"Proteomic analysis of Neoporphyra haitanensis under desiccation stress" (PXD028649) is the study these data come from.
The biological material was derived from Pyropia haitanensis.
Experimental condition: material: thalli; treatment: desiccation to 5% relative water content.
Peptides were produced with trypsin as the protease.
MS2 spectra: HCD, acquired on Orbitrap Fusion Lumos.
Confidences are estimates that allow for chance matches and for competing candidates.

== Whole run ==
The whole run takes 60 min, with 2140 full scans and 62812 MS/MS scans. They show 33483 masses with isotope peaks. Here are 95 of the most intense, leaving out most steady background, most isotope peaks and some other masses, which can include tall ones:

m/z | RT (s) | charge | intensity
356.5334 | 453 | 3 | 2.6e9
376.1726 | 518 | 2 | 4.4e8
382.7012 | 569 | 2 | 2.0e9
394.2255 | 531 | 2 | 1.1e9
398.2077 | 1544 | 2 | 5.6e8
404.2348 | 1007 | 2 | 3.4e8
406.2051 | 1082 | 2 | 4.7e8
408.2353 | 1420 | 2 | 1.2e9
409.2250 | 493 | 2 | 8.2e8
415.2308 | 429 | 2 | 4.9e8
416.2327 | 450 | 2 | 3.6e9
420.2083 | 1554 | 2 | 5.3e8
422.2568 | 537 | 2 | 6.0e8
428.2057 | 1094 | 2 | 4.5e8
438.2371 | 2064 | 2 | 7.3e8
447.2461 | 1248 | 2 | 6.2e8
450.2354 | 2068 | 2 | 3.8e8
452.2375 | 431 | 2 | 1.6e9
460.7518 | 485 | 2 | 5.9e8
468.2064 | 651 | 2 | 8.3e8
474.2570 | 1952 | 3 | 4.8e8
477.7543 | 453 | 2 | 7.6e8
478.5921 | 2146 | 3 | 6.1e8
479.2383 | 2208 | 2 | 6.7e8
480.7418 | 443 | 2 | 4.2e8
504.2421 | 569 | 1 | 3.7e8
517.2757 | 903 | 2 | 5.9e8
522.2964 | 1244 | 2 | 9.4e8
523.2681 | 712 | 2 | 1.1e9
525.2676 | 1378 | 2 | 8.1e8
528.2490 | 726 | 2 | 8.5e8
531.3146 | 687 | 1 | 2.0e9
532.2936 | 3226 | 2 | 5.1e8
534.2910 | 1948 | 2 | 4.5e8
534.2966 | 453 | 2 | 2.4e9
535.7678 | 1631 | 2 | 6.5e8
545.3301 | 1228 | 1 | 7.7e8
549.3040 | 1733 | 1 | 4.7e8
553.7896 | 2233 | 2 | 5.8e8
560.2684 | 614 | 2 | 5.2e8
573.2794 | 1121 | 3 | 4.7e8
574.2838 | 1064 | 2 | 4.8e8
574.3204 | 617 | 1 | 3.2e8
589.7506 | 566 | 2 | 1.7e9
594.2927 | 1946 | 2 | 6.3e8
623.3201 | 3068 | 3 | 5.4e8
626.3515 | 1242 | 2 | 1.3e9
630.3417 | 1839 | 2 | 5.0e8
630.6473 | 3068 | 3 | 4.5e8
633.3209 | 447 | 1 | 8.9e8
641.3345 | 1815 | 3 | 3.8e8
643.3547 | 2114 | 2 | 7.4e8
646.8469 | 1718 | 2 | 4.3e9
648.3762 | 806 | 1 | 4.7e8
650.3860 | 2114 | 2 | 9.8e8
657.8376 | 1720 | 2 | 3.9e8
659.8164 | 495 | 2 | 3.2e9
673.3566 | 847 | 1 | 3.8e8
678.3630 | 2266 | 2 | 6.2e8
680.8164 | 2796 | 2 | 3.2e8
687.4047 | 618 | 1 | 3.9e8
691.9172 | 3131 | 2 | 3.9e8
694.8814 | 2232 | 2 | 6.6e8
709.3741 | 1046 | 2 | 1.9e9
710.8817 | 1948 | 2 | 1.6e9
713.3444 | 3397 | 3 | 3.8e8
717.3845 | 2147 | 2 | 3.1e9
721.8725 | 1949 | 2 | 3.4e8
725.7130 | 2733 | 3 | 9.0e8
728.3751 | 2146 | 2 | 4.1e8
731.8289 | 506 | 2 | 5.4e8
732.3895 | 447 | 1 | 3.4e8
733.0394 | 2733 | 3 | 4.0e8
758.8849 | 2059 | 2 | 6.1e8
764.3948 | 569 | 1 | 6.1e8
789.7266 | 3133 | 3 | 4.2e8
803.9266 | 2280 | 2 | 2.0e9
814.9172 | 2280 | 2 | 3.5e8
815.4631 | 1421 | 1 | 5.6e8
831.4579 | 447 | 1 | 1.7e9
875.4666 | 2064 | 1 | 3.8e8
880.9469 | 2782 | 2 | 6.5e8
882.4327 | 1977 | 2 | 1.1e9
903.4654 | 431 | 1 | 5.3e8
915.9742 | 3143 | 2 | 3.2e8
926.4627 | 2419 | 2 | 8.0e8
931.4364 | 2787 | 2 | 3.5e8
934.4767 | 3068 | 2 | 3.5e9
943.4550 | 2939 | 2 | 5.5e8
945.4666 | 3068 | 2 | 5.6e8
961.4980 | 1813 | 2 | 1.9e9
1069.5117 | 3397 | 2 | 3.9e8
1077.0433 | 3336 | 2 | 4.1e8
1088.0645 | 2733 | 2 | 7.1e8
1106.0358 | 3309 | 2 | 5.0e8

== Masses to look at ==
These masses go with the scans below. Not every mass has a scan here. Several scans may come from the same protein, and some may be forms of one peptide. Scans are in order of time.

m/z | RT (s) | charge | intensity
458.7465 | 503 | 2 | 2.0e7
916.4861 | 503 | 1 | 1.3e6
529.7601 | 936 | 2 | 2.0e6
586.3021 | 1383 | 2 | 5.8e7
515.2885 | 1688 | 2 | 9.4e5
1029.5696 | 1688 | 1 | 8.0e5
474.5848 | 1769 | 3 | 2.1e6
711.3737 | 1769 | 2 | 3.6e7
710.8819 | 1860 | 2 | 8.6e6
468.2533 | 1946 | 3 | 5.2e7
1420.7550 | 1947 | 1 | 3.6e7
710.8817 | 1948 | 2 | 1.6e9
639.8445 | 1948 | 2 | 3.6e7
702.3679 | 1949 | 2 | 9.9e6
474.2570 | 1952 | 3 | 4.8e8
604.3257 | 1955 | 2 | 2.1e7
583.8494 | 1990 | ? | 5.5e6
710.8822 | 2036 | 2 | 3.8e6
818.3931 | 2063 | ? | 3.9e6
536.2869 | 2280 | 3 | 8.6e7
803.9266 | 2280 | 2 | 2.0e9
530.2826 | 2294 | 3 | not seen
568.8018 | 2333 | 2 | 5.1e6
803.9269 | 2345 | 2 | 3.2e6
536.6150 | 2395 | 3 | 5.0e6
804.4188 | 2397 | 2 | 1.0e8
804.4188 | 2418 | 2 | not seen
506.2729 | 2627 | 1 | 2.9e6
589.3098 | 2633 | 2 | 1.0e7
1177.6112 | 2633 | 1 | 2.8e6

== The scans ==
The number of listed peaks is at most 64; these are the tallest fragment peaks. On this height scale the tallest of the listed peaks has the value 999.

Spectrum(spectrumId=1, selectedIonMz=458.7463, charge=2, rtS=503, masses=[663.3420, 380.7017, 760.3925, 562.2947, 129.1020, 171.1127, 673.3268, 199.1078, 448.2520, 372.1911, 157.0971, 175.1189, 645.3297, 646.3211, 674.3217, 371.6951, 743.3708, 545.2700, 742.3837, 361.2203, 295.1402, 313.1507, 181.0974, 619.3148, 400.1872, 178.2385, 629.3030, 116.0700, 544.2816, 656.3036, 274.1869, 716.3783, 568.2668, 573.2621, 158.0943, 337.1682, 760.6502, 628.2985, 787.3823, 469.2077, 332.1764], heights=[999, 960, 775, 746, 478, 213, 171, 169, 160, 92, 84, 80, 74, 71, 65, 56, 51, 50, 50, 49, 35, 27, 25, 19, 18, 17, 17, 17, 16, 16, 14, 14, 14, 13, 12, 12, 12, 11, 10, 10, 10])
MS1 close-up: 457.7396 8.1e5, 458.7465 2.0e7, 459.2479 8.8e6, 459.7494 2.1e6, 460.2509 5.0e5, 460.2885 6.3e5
Top hit: GVPTNSSVR
Estimated probability: 99%
Could also be: n/a
Source protein: R-phycoerythrin beta chain (cpeB, Q0ZHI8, Pyropia haitanensis)
Identified fragments:
a2 129.1020
b2 157.0971
y1-NH3 158.0943
int PT-CO 171.1127
y1 175.1189
int PT-H2O 181.0974
int PT 199.1078
y2 274.1869
int PTN-H2O 295.1402
int PTN 313.1507
y6++ 332.1764
y3 361.2203
y7-H2O++ 371.6951
y7-NH3++ 372.1911
y7++ 380.7017
y4 448.2520
y5-H2O 544.2816
y5-NH3 545.2700
y5 562.2947
y6-H2O 645.3297
y6-NH3 646.3211
y6 663.3420
y7-NH3 743.3708
y7 760.3925

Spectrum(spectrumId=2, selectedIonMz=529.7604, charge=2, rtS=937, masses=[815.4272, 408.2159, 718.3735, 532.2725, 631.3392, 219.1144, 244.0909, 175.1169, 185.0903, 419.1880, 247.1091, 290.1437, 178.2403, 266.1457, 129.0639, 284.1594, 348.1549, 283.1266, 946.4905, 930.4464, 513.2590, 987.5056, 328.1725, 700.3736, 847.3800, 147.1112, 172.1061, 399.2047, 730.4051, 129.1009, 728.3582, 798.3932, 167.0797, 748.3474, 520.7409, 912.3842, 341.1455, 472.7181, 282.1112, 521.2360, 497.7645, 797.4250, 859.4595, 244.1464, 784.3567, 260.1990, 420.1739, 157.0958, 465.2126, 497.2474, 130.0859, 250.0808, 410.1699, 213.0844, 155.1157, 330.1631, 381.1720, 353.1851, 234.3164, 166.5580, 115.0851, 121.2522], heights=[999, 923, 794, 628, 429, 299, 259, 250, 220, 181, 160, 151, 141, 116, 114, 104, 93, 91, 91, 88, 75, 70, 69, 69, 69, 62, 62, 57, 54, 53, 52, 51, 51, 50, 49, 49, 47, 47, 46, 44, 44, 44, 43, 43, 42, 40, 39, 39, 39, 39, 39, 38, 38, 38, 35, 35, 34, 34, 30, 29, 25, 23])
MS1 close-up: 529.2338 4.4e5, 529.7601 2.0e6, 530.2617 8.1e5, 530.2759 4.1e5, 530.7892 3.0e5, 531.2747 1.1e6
Top hit: AGDPSVLEDR
Estimated probability: 99%
Could also be: n/a
Source protein: R-phycoerythrin beta chain (cpeB, Q0ZHI8, Pyropia haitanensis)
Identified fragments:
b2 129.0639
int PS-CO 157.0958
int PS-H2O 167.0797
y1 175.1169
int PS 185.0903
int DP 213.0844
b3 244.0909
int PSV 284.1594
y2 290.1437
b4 341.1455
y7-H2O++ 399.2047
y7++ 408.2159
b5-H2O 410.1699
y3 419.1880
precursor-NH3++ 521.2360
y4 532.2725
y5 631.3392
y6-H2O 700.3736
y6 718.3735
y7-H2O 797.4250
y7-NH3 798.3932
y7 815.4272
y8 930.4464

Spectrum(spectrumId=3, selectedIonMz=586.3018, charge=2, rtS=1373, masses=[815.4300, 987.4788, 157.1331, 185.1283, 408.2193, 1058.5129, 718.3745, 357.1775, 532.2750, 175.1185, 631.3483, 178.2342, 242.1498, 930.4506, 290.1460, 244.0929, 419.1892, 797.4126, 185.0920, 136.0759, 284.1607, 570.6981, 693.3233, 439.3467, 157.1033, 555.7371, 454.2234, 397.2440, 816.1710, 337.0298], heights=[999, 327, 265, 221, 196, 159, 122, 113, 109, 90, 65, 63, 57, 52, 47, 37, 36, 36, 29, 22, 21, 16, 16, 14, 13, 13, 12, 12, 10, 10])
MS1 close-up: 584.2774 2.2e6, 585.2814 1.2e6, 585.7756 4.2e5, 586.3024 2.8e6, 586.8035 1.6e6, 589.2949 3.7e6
Compared with scan 2, the neutral mass is about 113.08 Da heavier. Shared peaks include that scan's y2, y3, y4, y5, y6, y7, y7++ and y8. Shifted by that mass: that scan's b2 to 242.1498 (b3 here), b3 to 357.1775 (b4 here), b4 to 454.2234 (b5 here).
Top hit: LAGDPSVLEDR
Estimated probability: 99%
Could also be: n/a
Source protein: R-phycoerythrin beta chain (cpeB, Q0ZHI8, Pyropia haitanensis)
Identified fragments:
a2 157.1331
y1 175.1185
int PS 185.0920
b2 185.1283
b3 242.1498
int AGD 244.0929
int PSV 284.1607
y2 290.1460
b4 357.1775
int PSVL 397.2440
y7++ 408.2193
y3 419.1892
b5 454.2234
y4 532.2750
y5 631.3483
y6 718.3745
y7-H2O 797.4126
y7 815.4300
y8 930.4506
y9 987.4788
y10 1058.5129

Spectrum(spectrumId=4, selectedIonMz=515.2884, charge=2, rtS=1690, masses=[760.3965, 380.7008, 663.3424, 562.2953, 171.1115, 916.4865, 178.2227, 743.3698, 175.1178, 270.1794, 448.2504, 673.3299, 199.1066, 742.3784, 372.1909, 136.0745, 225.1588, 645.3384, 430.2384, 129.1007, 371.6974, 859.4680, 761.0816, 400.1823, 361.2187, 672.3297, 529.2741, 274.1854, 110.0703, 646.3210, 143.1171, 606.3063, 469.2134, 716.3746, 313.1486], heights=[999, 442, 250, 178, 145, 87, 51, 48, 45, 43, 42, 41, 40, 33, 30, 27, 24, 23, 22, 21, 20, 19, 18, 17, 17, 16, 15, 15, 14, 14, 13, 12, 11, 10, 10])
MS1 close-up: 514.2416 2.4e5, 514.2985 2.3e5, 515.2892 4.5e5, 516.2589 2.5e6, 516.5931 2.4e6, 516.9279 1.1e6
Relative to scan 1, this peptide measures about 113.08 Da heavier. The peaks in common include that scan's y1, y2, y3, y4, y5, y6, y7 and y7++. Moved by the same mass: scan 1's b2 to 270.1794 (b3 here).
Top hit: LGVPTNSSVR
Estimated probability: 99%
Could also be: n/a
Source protein: R-phycoerythrin beta chain (cpeB, Q0ZHI8, Pyropia haitanensis)
Identified fragments:
a2 143.1171
b2 171.1115
y1 175.1178
int PT 199.1066
b3 270.1794
y2 274.1854
int PTN 313.1486
y3 361.2187
y7-H2O++ 371.6974
y7-NH3++ 372.1909
y7++ 380.7008
int PTNS 400.1823
y8++ 430.2384
y4 448.2504
y5 562.2953
y6-H2O 645.3384
y6-NH3 646.3210
y6 663.3424
y7-H2O 742.3784
y7-NH3 743.3698
y7 760.3965
y8 859.4680
y9 916.4865

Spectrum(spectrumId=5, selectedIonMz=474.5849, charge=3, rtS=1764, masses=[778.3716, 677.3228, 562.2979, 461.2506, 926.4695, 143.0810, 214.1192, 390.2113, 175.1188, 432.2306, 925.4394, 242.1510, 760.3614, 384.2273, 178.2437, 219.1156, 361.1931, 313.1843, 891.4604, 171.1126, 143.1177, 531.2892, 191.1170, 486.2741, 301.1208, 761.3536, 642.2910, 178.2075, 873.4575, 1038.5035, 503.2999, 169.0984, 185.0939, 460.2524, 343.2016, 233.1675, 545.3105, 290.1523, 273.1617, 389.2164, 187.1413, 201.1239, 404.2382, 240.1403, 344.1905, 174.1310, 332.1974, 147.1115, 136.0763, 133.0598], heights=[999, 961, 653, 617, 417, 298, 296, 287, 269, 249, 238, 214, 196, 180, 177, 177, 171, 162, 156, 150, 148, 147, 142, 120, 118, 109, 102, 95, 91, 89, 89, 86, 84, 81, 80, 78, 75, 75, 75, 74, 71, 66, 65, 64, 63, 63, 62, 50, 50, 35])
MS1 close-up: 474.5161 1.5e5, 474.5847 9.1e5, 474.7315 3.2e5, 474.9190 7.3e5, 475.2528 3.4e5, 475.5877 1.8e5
Top hit: AAAVAFITN[Deamidated]TASQR
Estimated probability: 99%
Could also be: n/a
Source protein: R-phycoerythrin beta chain (cpeB, Q0ZHI8, Pyropia haitanensis)
Identified fragments:
b2 143.0810
int AV-CO 143.1177
int AV 171.1126
y1 175.1188
int AF-CO 191.1170
b3 214.1192
int AF 219.1156
int AAV 242.1510
b4 313.1843
int AFI 332.1974
b5 384.2273
int AVAF 389.2164
y3 390.2113
y4 461.2506
a6 503.2999
b6 531.2892
y5 562.2979
y6 677.3228
y7-H2O 760.3614
y7-NH3 761.3536
y7 778.3716
y8-H2O 873.4575
y8 891.4604
y9 1038.5035

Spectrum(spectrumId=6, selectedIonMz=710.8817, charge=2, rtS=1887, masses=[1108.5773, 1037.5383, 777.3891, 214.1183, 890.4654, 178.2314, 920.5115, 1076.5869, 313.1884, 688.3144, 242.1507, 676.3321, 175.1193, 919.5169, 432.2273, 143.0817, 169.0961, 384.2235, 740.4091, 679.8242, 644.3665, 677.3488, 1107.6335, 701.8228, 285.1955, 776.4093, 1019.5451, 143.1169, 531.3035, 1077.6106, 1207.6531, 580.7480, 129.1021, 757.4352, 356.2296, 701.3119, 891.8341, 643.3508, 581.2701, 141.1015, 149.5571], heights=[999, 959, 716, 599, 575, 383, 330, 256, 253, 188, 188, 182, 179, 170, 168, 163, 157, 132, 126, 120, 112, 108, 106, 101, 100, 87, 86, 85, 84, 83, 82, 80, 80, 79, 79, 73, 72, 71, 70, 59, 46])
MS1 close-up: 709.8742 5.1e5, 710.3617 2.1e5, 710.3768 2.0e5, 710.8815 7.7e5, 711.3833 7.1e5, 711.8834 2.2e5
Compared with scan 5, this peptide measures about 0.98 Da lighter. Shared peaks include scan 5's b2, b3, b4, b5 and y1. Shifted by that mass: scan 5's y6 to 676.3321, y7 to 777.3891, y8 to 890.4654, y9 to 1037.5383.
Top hit: AAAVAFITNTASQR
Estimated probability: 99%
Could also be: n/a
Source protein: R-phycoerythrin beta chain (cpeB, Q0ZHI8, Pyropia haitanensis)
Identified fragments:
b2 143.0817
y1 175.1193
b3 214.1183
int AAV 242.1507
b4 313.1884
a5 356.2296
b5 384.2235
b7 644.3665
y6 676.3321
y7 777.3891
y8 890.4654
y9-H2O 1019.5451
y9 1037.5383
y10 1108.5773
y11 1207.6531

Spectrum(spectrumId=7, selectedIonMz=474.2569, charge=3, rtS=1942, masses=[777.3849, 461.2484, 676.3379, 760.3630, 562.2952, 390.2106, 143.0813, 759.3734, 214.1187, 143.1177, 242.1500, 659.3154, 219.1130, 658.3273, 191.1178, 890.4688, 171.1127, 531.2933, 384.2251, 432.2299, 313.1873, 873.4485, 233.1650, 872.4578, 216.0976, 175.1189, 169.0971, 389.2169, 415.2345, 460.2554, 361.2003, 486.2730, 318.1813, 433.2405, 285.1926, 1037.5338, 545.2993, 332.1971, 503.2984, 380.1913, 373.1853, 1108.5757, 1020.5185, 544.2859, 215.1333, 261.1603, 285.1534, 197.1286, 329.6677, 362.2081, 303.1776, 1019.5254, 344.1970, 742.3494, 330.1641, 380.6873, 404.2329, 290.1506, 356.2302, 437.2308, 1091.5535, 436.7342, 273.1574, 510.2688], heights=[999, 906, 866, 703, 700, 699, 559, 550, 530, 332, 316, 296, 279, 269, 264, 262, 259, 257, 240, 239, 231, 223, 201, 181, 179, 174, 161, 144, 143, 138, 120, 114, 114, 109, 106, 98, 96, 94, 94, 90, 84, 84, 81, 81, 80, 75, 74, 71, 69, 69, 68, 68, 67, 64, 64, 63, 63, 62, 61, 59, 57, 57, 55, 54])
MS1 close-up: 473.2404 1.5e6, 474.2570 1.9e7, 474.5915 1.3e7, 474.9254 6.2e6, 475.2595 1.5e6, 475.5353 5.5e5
The same neutral mass as scan 6, in a different charge state. Shared peaks include scan 6's b4, b5, y1, y6, y7, y8, y9 and y10.
Top hit: AAAVAFITNTASQR
Estimated probability: 99%
Could also be: n/a
Source protein: R-phycoerythrin beta chain (cpeB, Q0ZHI8, Pyropia haitanensis)
Identified fragments:
b2 143.0813
int AV-CO 143.1177
int AV 171.1127
y1 175.1189
int AF-CO 191.1178
b3 214.1187
int TN 216.0976
int AF 219.1130
int FI-CO 233.1650
int AAV 242.1500
int FI 261.1603
a4 285.1926
y2 303.1776
b4 313.1873
int VAF 318.1813
y6-H2O++ 329.6677
int AFI 332.1971
int FIT-H2O 344.1970
a5 356.2302
int FIT 362.2081
y3-NH3 373.1853
y7-H2O++ 380.1913
y7-NH3++ 380.6873
b5 384.2251
int AVAF 389.2169
y3 390.2106
y8-H2O++ 436.7342
y4 461.2484
a6 503.2984
y9-H2O++ 510.2688
b6 531.2933
y5-H2O 544.2859
y5 562.2952
y6-H2O 658.3273
y6-NH3 659.3154
y6 676.3379
y7-H2O 759.3734
y7-NH3 760.3630
y7 777.3849
y8-H2O 872.4578
y8-NH3 873.4485
y8 890.4688
y9-H2O 1019.5254
y9-NH3 1020.5185
y9 1037.5338
y10-NH3 1091.5535
y10 1108.5757

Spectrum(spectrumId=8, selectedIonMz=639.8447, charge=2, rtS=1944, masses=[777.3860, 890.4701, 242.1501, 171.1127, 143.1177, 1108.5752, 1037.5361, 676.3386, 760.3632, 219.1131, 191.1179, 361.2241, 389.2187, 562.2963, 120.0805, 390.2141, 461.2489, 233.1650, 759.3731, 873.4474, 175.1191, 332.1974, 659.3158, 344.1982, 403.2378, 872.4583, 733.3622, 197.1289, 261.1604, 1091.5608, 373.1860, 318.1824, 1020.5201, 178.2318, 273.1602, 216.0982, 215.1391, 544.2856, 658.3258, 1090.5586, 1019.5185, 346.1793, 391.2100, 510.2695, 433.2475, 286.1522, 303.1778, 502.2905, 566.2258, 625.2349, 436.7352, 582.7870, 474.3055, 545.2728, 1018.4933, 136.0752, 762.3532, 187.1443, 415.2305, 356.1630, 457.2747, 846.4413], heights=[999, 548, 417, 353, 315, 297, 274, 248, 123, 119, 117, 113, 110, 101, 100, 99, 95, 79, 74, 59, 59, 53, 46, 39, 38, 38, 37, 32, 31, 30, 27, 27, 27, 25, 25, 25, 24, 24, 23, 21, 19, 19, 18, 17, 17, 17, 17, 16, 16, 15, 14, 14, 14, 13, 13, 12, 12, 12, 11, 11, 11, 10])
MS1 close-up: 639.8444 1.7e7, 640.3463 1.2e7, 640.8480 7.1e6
Against scan 6, the neutral mass is about 142.07 Da lighter. Shared peaks include that scan's y1, y6, y7, y8, y9 and y10. Shifted by that mass: scan 6's b4 to 171.1127 (b2 here), b5 to 242.1501 (b3 here).
Top hit: AVAFITNTASQR
Estimated probability: 99%
Could also be: n/a
Source protein: R-phycoerythrin beta chain (cpeB, Q0ZHI8, Pyropia haitanensis)
Identified fragments:
immonium F 120.0805
a2 143.1177
b2 171.1127
y1 175.1191
int IT-CO 187.1443
int AF-CO 191.1179
int IT-H2O 197.1289
int IT 215.1391
int TN 216.0982
int AF 219.1131
int FI-CO 233.1650
b3 242.1501
int FI 261.1604
y2-NH3 286.1522
y2 303.1778
int VAF 318.1824
int AFI 332.1974
a4 361.2241
y3-NH3 373.1860
b4 389.2187
y3 390.2141
int AFIT 433.2475
y8-H2O++ 436.7352
y4 461.2489
y9-H2O++ 510.2695
y5-H2O 544.2856
y5-NH3 545.2728
y5 562.2963
y6-H2O 658.3258
y6-NH3 659.3158
y6 676.3386
y7-H2O 759.3731
y7-NH3 760.3632
y7 777.3860
b9-NH3 872.4583
y8-NH3 873.4474
y8 890.4701
y9-H2O 1019.5185
y9-NH3 1020.5201
y9 1037.5361
y10-H2O 1090.5586
y10 1108.5752

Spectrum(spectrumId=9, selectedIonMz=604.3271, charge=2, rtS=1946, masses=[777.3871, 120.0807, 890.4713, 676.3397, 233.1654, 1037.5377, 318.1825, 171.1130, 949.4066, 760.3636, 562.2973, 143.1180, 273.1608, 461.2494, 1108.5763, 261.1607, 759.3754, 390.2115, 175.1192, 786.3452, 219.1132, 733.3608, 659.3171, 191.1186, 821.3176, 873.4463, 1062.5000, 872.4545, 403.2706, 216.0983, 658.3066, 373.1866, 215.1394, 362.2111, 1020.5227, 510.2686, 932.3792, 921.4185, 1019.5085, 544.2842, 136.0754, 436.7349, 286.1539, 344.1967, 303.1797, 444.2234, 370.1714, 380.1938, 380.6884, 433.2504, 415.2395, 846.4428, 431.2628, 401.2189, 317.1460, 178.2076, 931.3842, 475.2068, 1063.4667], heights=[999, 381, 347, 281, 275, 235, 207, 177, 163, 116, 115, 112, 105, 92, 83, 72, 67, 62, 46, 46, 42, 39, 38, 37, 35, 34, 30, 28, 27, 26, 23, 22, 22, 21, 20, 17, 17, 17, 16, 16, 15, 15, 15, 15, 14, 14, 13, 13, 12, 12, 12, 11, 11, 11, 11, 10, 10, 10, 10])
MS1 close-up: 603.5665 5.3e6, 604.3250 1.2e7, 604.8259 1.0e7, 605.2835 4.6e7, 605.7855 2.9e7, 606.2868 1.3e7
Against scan 8, this peptide measures about 71.04 Da lighter. The peaks in common include scan 8's y3, y4, y5, y6, y7, y8, y9 and y10. Moved by the same mass: that scan's b3 to 171.1130 (b2 here), b4 to 318.1825 (b3 here).
Top hit: VAFITNTASQR
Estimated probability: 99%
Could also be: n/a
Source protein: R-phycoerythrin beta chain (cpeB, Q0ZHI8, Pyropia haitanensis)
Identified fragments:
immonium F 120.0807
a2 143.1180
b2 171.1130
y1 175.1192
int AF-CO 191.1186
int IT 215.1394
int TN 216.0983
int AF 219.1132
int FI-CO 233.1654
int FI 261.1607
y2-NH3 286.1539
y2 303.1797
int TNT 317.1460
b3 318.1825
int FIT-H2O 344.1967
int FIT 362.2111
y3-NH3 373.1866
y7-H2O++ 380.1938
y7-NH3++ 380.6884
y3 390.2115
a4 403.2706
b4 431.2628
y8-H2O++ 436.7349
y4-NH3 444.2234
y4 461.2494
y9-H2O++ 510.2686
y5-H2O 544.2842
y5 562.2973
y6-NH3 659.3171
y6 676.3397
y7-H2O 759.3754
y7-NH3 760.3636
y7 777.3871
y8-H2O 872.4545
y8-NH3 873.4463
y8 890.4713
y9-NH3 1020.5227
y9 1037.5377
y10 1108.5763

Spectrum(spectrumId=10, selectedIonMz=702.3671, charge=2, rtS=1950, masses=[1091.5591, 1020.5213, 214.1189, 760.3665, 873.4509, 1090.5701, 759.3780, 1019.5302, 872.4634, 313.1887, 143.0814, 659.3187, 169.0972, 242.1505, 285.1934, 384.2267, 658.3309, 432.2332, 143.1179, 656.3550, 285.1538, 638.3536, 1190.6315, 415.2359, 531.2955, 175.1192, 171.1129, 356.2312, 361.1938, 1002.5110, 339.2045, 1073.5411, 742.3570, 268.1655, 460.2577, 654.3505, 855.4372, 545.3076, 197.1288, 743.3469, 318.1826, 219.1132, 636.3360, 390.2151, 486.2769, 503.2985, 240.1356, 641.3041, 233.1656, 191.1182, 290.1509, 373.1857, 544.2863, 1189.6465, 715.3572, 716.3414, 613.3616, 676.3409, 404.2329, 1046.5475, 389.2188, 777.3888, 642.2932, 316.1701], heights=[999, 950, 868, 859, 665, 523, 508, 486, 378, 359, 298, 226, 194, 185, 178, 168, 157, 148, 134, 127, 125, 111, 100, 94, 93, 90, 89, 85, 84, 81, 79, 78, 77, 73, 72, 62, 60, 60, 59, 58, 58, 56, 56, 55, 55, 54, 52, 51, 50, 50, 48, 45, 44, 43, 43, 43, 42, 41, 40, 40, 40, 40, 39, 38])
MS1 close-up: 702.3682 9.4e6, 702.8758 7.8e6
Top hit: unassigned

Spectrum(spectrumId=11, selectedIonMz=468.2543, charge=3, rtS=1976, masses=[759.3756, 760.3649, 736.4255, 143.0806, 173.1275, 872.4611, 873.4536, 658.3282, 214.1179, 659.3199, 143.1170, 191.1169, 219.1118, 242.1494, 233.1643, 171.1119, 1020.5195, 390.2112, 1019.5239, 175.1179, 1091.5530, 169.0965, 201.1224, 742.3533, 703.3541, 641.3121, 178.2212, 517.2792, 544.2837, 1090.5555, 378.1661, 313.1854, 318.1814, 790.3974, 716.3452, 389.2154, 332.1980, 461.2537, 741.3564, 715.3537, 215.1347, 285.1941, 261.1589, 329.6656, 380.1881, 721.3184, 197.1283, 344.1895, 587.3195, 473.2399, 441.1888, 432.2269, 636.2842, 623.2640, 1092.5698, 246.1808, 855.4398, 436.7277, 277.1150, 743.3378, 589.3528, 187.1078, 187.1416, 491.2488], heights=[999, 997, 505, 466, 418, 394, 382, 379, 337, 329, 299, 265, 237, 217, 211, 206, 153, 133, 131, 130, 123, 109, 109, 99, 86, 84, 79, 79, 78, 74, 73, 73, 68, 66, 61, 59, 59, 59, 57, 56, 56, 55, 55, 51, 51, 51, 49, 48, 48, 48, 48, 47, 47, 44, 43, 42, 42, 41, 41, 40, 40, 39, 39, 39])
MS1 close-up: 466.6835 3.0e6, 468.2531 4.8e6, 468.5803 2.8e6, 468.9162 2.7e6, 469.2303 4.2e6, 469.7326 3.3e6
Compared with scan 6, the neutral mass is about 18.01 Da lighter. The peaks in common include that scan's b2, b3, b4 and y1. Moved by the same mass: that scan's y6 to 658.3282, y7 to 759.3756, y8 to 872.4611, y9 to 1019.5239, y10 to 1090.5555.
Top hit: AAAVAFITNT[Dehydrated]ASQR
Estimated probability: 90%
Could also be: n/a
Source protein: R-phycoerythrin beta chain (cpeB, Q0ZHI8, Pyropia haitanensis)
Identified fragments:
b2 143.0806
y1 175.1179
b3 214.1179
int AAV 242.1494
b4 313.1854
int VAF 318.1814
y6++ 329.6656
int AFI 332.1980
y7++ 380.1881
int AVAF 389.2154
y3 390.2112
y8++ 436.7277
y4 461.2537
y5 544.2837
y6-NH3 641.3121
y6 658.3282
y7-H2O 741.3564
y7-NH3 742.3533
y7 759.3756
y8-NH3 855.4398
y8 872.4611
y9 1019.5239
y9 iso1 1020.5195
y10 1090.5555

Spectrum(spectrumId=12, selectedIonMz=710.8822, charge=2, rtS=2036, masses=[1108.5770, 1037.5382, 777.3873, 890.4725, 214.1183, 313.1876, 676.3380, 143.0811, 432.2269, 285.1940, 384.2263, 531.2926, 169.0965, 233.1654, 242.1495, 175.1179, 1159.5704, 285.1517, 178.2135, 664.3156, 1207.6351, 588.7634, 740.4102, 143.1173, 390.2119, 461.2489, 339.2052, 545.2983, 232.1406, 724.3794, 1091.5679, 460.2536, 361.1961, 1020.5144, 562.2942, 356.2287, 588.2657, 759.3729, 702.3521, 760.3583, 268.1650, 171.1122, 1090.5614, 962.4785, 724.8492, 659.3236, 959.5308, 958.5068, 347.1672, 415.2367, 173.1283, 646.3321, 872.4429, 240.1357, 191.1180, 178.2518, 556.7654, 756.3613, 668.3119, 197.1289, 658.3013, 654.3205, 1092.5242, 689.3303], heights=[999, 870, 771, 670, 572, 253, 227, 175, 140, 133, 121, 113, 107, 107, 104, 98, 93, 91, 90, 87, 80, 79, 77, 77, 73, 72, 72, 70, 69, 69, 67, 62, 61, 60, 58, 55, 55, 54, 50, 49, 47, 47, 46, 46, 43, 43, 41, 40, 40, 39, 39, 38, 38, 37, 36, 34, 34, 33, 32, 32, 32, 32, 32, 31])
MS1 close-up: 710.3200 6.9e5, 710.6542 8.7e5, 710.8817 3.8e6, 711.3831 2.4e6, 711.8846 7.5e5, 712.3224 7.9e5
Same neutral mass as scan 7, at another charge, but 2 min later. Shared peaks include scan 7's y3, y4, y5, y6, y7, y8, y9 and y10.
Top hit: AAAVAFITNTASQR
Estimated probability: 99%
Could also be: n/a
Source protein: R-phycoerythrin beta chain (cpeB, Q0ZHI8, Pyropia haitanensis)
Identified fragments:
b2 143.0811
int AV-CO 143.1173
int AV 171.1122
y1 175.1179
b3 214.1183
int AAV 242.1495
a4 285.1940
b4 313.1876
a5 356.2287
b5 384.2263
y3 390.2119
y4 461.2489
b6 531.2926
y5 562.2942
y6 676.3380
y7-H2O 759.3729
y7-NH3 760.3583
y7 777.3873
y8 890.4725
y9-NH3 1020.5144
y9 1037.5382
y10-H2O 1090.5614
y10 1108.5770
y11 1207.6351

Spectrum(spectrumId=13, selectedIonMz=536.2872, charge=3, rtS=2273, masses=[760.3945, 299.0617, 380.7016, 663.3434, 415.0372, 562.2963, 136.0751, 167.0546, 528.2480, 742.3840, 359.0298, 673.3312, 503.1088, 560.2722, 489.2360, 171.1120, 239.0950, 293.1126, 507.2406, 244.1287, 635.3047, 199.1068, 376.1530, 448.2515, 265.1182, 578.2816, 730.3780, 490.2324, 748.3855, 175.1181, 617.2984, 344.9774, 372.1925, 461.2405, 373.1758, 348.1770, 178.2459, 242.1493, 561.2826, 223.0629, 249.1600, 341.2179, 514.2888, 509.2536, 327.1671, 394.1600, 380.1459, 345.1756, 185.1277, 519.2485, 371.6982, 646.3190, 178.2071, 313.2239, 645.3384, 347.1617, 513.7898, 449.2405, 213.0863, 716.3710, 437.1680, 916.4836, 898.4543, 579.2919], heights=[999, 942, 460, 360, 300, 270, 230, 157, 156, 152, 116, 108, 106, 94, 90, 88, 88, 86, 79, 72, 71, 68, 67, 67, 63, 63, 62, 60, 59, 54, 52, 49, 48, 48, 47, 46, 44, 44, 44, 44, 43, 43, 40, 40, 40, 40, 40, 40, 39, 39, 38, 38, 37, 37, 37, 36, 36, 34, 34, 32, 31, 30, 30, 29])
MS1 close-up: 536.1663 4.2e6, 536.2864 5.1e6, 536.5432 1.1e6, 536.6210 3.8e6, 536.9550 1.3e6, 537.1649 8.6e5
Compared with scan 4, this peptide measures about 577.28 Da heavier. Recurring here: scan 4's y1, y4, y5, y6, y7, y7++ and y9. Shifted by that mass: that scan's b2 to 748.3855 (b7 here).
Top hit: ETYIALGVPTNSSVR
Estimated probability: 99%
Could also be: n/a
Source protein: R-phycoerythrin beta chain (cpeB, Q0ZHI8, Pyropia haitanensis)
Identified fragments:
immonium Y 136.0751
int LG 171.1120
y1 175.1181
int IA 185.1277
int PT 199.1068
b2-H2O 213.0863
int ALG 242.1493
int TY 265.1182
int ALGV 341.2179
y7-H2O++ 371.6982
y7-NH3++ 372.1925
b3-H2O 376.1530
y7++ 380.7016
b3 394.1600
y4 448.2515
int TYIA 449.2405
b4-H2O 489.2360
b4 507.2406
b5-H2O 560.2722
y5 562.2963
b5 578.2816
y6-H2O 645.3384
y6-NH3 646.3190
y6 663.3434
b7-H2O 730.3780
y7-H2O 742.3840
b7 748.3855
y7 760.3945
y9 916.4836

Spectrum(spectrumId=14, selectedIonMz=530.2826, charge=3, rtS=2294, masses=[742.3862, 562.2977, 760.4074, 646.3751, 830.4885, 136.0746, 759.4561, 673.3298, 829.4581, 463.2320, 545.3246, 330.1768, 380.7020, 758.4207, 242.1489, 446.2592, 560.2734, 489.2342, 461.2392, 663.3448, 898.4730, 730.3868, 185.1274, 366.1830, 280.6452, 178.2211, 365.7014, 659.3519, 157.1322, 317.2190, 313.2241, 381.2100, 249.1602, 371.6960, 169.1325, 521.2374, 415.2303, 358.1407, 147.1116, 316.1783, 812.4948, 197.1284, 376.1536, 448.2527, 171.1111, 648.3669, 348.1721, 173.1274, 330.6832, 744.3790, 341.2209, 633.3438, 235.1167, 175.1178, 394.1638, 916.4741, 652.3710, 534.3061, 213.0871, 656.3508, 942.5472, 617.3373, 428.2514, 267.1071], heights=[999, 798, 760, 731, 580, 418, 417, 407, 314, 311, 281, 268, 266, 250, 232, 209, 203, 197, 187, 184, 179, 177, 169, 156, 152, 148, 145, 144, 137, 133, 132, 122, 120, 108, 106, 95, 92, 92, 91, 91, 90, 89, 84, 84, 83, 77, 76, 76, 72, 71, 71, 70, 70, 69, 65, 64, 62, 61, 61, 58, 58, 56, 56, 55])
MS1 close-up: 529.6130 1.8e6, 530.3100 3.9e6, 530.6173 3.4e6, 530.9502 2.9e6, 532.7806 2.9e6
Top hit: ET[Dehydrated]YIALGVPTNSSVR
Estimated probability: 35%
Could also be: E[Dehydrated]TYIALGVPTNSSVR (confidence 10%); ETYIALGVPT[Dehydrated]NSSVR (confidence 5%)
The doubt is over which residue is modified.
Source protein: R-phycoerythrin beta chain (cpeB, Q0ZHI8, Pyropia haitanensis), if the peptide is right
Identified fragments for the first candidate:
immonium Y 136.0746
int IA-CO 157.1322
int VP-CO 169.1325
y1 175.1178
int IA 185.1274
int VP 197.1284
b2 213.0871
int ALG 242.1489
int ALGV 341.2209
b3-H2O 358.1407
y7-H2O++ 371.6960
b3 376.1536
y7++ 380.7020
y4 448.2527
a4 461.2392
b4 489.2342
b5 560.2734
y5 562.2977
y6 663.3448
b7 730.3868
y7-H2O 742.3862
y7 760.4074
b8 829.4581
y9-H2O 898.4730
y9 916.4741

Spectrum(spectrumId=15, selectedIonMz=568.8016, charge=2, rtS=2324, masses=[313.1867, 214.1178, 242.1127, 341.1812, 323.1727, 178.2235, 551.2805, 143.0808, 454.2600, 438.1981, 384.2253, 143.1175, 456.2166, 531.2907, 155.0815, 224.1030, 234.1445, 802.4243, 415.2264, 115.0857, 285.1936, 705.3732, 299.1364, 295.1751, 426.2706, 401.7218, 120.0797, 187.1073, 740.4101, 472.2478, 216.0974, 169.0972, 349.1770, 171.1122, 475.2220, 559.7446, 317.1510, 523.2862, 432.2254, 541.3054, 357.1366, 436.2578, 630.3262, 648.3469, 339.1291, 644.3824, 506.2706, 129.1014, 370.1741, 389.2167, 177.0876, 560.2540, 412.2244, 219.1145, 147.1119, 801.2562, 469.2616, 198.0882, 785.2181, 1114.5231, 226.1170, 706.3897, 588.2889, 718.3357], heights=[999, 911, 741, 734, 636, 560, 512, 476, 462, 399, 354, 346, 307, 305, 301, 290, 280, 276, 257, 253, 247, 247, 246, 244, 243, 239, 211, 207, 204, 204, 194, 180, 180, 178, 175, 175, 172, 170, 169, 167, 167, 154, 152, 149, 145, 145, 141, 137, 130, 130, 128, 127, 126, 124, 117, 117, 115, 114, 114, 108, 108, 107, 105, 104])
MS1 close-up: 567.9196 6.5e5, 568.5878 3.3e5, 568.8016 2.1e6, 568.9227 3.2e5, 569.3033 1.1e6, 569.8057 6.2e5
Against scan 6, this peptide measures about 284.16 Da lighter. The peaks in common include that scan's b2, b3, b4, b5 and b7.
Top hit: AAAVAFITNTAS
Estimated probability: 99%
Could also be: n/a
Source protein: R-phycoerythrin beta chain (cpeB, Q0ZHI8, Pyropia haitanensis)
Identified fragments:
a2 115.0857
immonium F 120.0797
b2 143.0808
y2 177.0876
b3 214.1178
a4 285.1936
b4-H2O 295.1751
b4 313.1867
b5 384.2253
int AVAF 389.2167
y5-H2O 475.2220
b6 531.2907
y6-H2O 588.2889
b7 644.3824

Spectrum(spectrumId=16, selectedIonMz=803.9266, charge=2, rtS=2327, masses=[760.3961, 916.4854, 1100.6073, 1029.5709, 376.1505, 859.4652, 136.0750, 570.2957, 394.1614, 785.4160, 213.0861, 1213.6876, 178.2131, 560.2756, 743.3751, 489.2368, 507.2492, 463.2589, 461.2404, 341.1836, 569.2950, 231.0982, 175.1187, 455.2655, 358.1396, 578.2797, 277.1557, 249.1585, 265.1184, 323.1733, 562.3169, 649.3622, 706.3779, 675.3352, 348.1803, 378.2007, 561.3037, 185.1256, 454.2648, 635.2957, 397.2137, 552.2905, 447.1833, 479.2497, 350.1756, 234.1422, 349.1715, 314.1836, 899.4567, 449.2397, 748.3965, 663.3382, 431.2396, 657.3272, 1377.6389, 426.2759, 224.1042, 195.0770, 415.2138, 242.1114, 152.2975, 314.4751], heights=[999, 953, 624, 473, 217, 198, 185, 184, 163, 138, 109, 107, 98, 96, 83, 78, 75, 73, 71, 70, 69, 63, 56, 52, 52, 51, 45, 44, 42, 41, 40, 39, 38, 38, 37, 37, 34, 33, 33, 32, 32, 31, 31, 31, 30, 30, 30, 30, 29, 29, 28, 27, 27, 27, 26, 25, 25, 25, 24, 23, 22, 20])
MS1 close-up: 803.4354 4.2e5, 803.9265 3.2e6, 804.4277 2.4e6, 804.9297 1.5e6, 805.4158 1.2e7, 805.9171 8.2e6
The same neutral mass as scan 13, at another charge. The peaks in common include that scan's b3, b4, b5, b7, y1, y6, y7 and y9.
Top hit: ETYIALGVPTNSSVR
Estimated probability: 99%
Could also be: n/a
Source protein: R-phycoerythrin beta chain (cpeB, Q0ZHI8, Pyropia haitanensis)
Identified fragments:
immonium Y 136.0750
y1 175.1187
b2-H2O 213.0861
b2 231.0982
int YI-CO 249.1585
int TY 265.1184
int YI 277.1557
b3-H2O 376.1505
int TYI 378.2007
b3 394.1614
int TYIA 449.2397
a4 479.2497
b4-H2O 489.2368
b4 507.2492
b5-H2O 560.2756
b5 578.2797
y6 663.3382
y7-NH3 743.3751
b7 748.3965
y7 760.3961
y8 859.4652
y9-NH3 899.4567
y9 916.4854
y10 1029.5709
y11 1100.6073
y12 1213.6876

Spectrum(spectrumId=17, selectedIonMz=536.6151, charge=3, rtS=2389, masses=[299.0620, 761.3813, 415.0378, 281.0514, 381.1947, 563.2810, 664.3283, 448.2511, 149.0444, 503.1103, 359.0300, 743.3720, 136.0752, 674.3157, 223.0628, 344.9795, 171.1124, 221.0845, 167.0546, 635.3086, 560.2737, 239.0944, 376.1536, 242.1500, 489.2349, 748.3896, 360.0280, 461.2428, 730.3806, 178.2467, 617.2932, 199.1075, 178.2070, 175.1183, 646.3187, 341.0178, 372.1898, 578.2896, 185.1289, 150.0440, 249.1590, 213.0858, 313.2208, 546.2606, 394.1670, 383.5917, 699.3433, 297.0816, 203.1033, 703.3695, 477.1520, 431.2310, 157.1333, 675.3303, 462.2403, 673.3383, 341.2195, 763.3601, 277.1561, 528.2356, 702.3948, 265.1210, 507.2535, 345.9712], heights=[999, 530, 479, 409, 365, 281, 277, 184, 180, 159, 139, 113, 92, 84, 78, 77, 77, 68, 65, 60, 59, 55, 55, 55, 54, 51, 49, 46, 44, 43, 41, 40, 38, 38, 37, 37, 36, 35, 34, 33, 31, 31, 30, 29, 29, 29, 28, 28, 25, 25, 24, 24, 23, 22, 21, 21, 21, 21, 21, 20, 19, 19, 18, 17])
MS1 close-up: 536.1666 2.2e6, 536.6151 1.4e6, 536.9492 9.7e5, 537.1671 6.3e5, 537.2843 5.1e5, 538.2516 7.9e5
Relative to scan 13, this peptide measures about 0.98 Da heavier. Recurring here: that scan's b3, b4, b5, b7, y1 and y4. Moved by the same mass, divided by the ion's charge: that scan's y5 to 563.2810, y6 to 664.3283, y7 to 761.3813, y7++ to 381.1947.
Top hit: ETYIALGVPTN[Deamidated]SSVR
Estimated probability: 95%
Could also be: n/a
Source protein: R-phycoerythrin beta chain (cpeB, Q0ZHI8, Pyropia haitanensis)
Identified fragments:
immonium Y 136.0752
y1 175.1183
a2 203.1033
b2-H2O 213.0858
int ALG 242.1500
int ALGV 341.2195
y7-H2O++ 372.1898
b3-H2O 376.1536
y7++ 381.1947
b3 394.1670
y4-NH3 431.2310
y4 448.2511
b4-H2O 489.2349
b4 507.2535
y5-NH3 546.2606
b5-H2O 560.2737
y5 563.2810
b5 578.2896
y6-H2O 646.3187
y6 664.3283
b7-H2O 730.3806
y7-H2O 743.3720
b7 748.3896
y7 761.3813

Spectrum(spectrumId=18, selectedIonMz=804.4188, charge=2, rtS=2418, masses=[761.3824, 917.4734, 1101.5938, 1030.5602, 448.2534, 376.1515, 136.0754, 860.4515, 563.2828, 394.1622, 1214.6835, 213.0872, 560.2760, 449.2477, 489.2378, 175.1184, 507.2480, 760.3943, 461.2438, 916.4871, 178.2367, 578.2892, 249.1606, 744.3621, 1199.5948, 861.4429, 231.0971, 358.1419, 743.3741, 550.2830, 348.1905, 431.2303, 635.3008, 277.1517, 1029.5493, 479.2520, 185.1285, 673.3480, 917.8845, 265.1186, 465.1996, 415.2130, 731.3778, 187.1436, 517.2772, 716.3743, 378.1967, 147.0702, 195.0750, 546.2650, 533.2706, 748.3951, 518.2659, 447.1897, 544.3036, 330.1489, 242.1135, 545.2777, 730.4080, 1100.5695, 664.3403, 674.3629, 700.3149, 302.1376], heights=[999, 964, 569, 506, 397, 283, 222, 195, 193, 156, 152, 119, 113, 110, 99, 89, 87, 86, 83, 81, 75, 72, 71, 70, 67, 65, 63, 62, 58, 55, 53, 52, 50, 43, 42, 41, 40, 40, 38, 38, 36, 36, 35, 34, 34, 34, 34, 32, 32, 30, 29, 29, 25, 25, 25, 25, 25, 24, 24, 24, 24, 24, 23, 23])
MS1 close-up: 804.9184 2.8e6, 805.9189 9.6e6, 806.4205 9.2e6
Same neutral mass as scan 17, at another charge and at about the same time. The peaks in common include scan 17's b3, b4, b5, b7, y1, y4, y5 and y7.
Top hit: ETYIALGVPTN[Deamidated]SSVR
Estimated probability: 99%
Could also be: n/a
Source protein: R-phycoerythrin beta chain (cpeB, Q0ZHI8, Pyropia haitanensis)
Identified fragments:
immonium Y 136.0754
y1 175.1184
int IA 185.1285
b2-H2O 213.0872
b2 231.0971
int TY 265.1186
int YIA 348.1905
b3-H2O 376.1515
b3 394.1622
y4-NH3 431.2303
y4 448.2534
a4 479.2520
b4-H2O 489.2378
b4 507.2480
y5-H2O 545.2777
b5-H2O 560.2760
y5 563.2828
b5 578.2892
y14-NH3++ 731.3778
y7-H2O 743.3741
y7-NH3 744.3621
b7 748.3951
y7 761.3824
y8 860.4515
y9 917.4734
y10 1030.5602
y11 1101.5938
y12 1214.6835

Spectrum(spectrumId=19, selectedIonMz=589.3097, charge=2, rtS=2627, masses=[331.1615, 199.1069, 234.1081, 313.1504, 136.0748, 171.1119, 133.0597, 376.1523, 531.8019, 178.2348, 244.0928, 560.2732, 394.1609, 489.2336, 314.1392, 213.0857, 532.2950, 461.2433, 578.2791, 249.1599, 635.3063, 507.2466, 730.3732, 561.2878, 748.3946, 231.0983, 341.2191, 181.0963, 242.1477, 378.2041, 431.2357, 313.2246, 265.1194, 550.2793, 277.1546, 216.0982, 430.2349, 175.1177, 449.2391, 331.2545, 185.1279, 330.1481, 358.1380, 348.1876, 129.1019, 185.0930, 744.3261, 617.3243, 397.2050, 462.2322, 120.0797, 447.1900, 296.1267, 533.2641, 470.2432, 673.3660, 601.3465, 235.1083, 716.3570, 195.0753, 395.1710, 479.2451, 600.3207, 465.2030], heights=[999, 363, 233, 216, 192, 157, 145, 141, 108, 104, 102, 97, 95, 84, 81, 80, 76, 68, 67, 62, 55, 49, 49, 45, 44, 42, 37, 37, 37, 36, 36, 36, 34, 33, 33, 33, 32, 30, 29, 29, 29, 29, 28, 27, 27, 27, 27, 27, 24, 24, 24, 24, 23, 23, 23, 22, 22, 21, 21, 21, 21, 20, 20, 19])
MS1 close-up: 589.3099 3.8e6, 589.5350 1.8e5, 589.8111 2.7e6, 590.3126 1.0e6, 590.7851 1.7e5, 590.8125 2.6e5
Against scan 16, this peptide measures about 429.23 Da lighter. The peaks in common include that scan's b2, b3, b4, b5 and b7. Moved by the same mass: that scan's y6 to 234.1081 (y2 here), y7 to 331.1615 (y3 here), y8 to 430.2349 (y4 here).
Top hit: ETYIALGVPTN
Estimated probability: 99%
Could also be: n/a
Source protein: R-phycoerythrin beta chain (cpeB, Q0ZHI8, Pyropia haitanensis)
Identified fragments:
y1 133.0597
immonium Y 136.0748
int LG 171.1119
int PT-H2O 181.0963
int IA 185.1279
int PT 199.1069
b2-H2O 213.0857
y2-H2O 216.0982
b2 231.0983
y2 234.1081
int YI-CO 249.1599
int TY 265.1194
int YI 277.1546
y3-H2O 313.1504
y3-NH3 314.1392
y3 331.1615
int ALGV 341.2191
b3-H2O 376.1523
int TYI 378.2041
b3 394.1609
y4 430.2349
int TYIA 449.2391
b4-H2O 489.2336
b4 507.2466
b5-H2O 560.2732
b5 578.2791
b6-H2O 673.3660
b7-H2O 730.3732
b7 748.3946

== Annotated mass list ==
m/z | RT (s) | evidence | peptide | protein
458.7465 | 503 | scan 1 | GVPTNSSVR | cpeB
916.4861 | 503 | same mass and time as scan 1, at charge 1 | GVPTNSSVR | cpeB
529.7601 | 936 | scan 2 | AGDPSVLEDR | cpeB
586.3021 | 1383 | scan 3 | LAGDPSVLEDR | cpeB
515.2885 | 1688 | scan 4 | LGVPTNSSVR | cpeB
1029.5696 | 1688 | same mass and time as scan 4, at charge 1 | LGVPTNSSVR | cpeB
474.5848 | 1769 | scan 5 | AAAVAFITN[Deamidated]TASQR | cpeB
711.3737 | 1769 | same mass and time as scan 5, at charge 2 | AAAVAFITN[Deamidated]TASQR | cpeB
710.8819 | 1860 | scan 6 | AAAVAFITNTASQR | cpeB
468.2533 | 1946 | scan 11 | AAAVAFITNT[Dehydrated]ASQR | cpeB
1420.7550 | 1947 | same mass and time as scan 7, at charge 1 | AAAVAFITNTASQR | cpeB
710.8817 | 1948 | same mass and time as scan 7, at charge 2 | AAAVAFITNTASQR | cpeB
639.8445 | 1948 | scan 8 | AVAFITNTASQR | cpeB
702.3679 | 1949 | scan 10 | unlabelled | -
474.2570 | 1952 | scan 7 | AAAVAFITNTASQR | cpeB
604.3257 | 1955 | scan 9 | VAFITNTASQR | cpeB
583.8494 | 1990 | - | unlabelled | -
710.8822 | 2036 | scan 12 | AAAVAFITNTASQR | cpeB
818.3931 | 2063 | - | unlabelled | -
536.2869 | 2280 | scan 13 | ETYIALGVPTNSSVR | cpeB
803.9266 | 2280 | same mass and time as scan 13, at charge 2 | ETYIALGVPTNSSVR | cpeB
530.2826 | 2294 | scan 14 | ET[Dehydrated]YIALGVPTNSSVR (only a guess) | cpeB, if the peptide is right
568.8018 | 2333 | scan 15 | AAAVAFITNTAS | cpeB
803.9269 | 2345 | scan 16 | ETYIALGVPTNSSVR | cpeB
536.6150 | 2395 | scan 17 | ETYIALGVPTN[Deamidated]SSVR | cpeB
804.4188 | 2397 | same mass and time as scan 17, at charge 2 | ETYIALGVPTN[Deamidated]SSVR | cpeB
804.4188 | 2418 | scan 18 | ETYIALGVPTN[Deamidated]SSVR | cpeB
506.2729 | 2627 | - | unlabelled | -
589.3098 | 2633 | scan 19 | ETYIALGVPTN | cpeB
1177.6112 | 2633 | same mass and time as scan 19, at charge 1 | ETYIALGVPTN | cpeB

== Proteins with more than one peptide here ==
- Scans 1, 2, 3, 4, 5, 6, 7, 8, 9, 11, 12, 13, 15, 16, 17, 18 and 19: 10 peptides of R-phycoerythrin beta chain (cpeB, Q0ZHI8, Pyropia haitanensis). These scans cover residues 98-108, 115-129 and 136-149 of its 177 residues. Scan 14 may belong here too.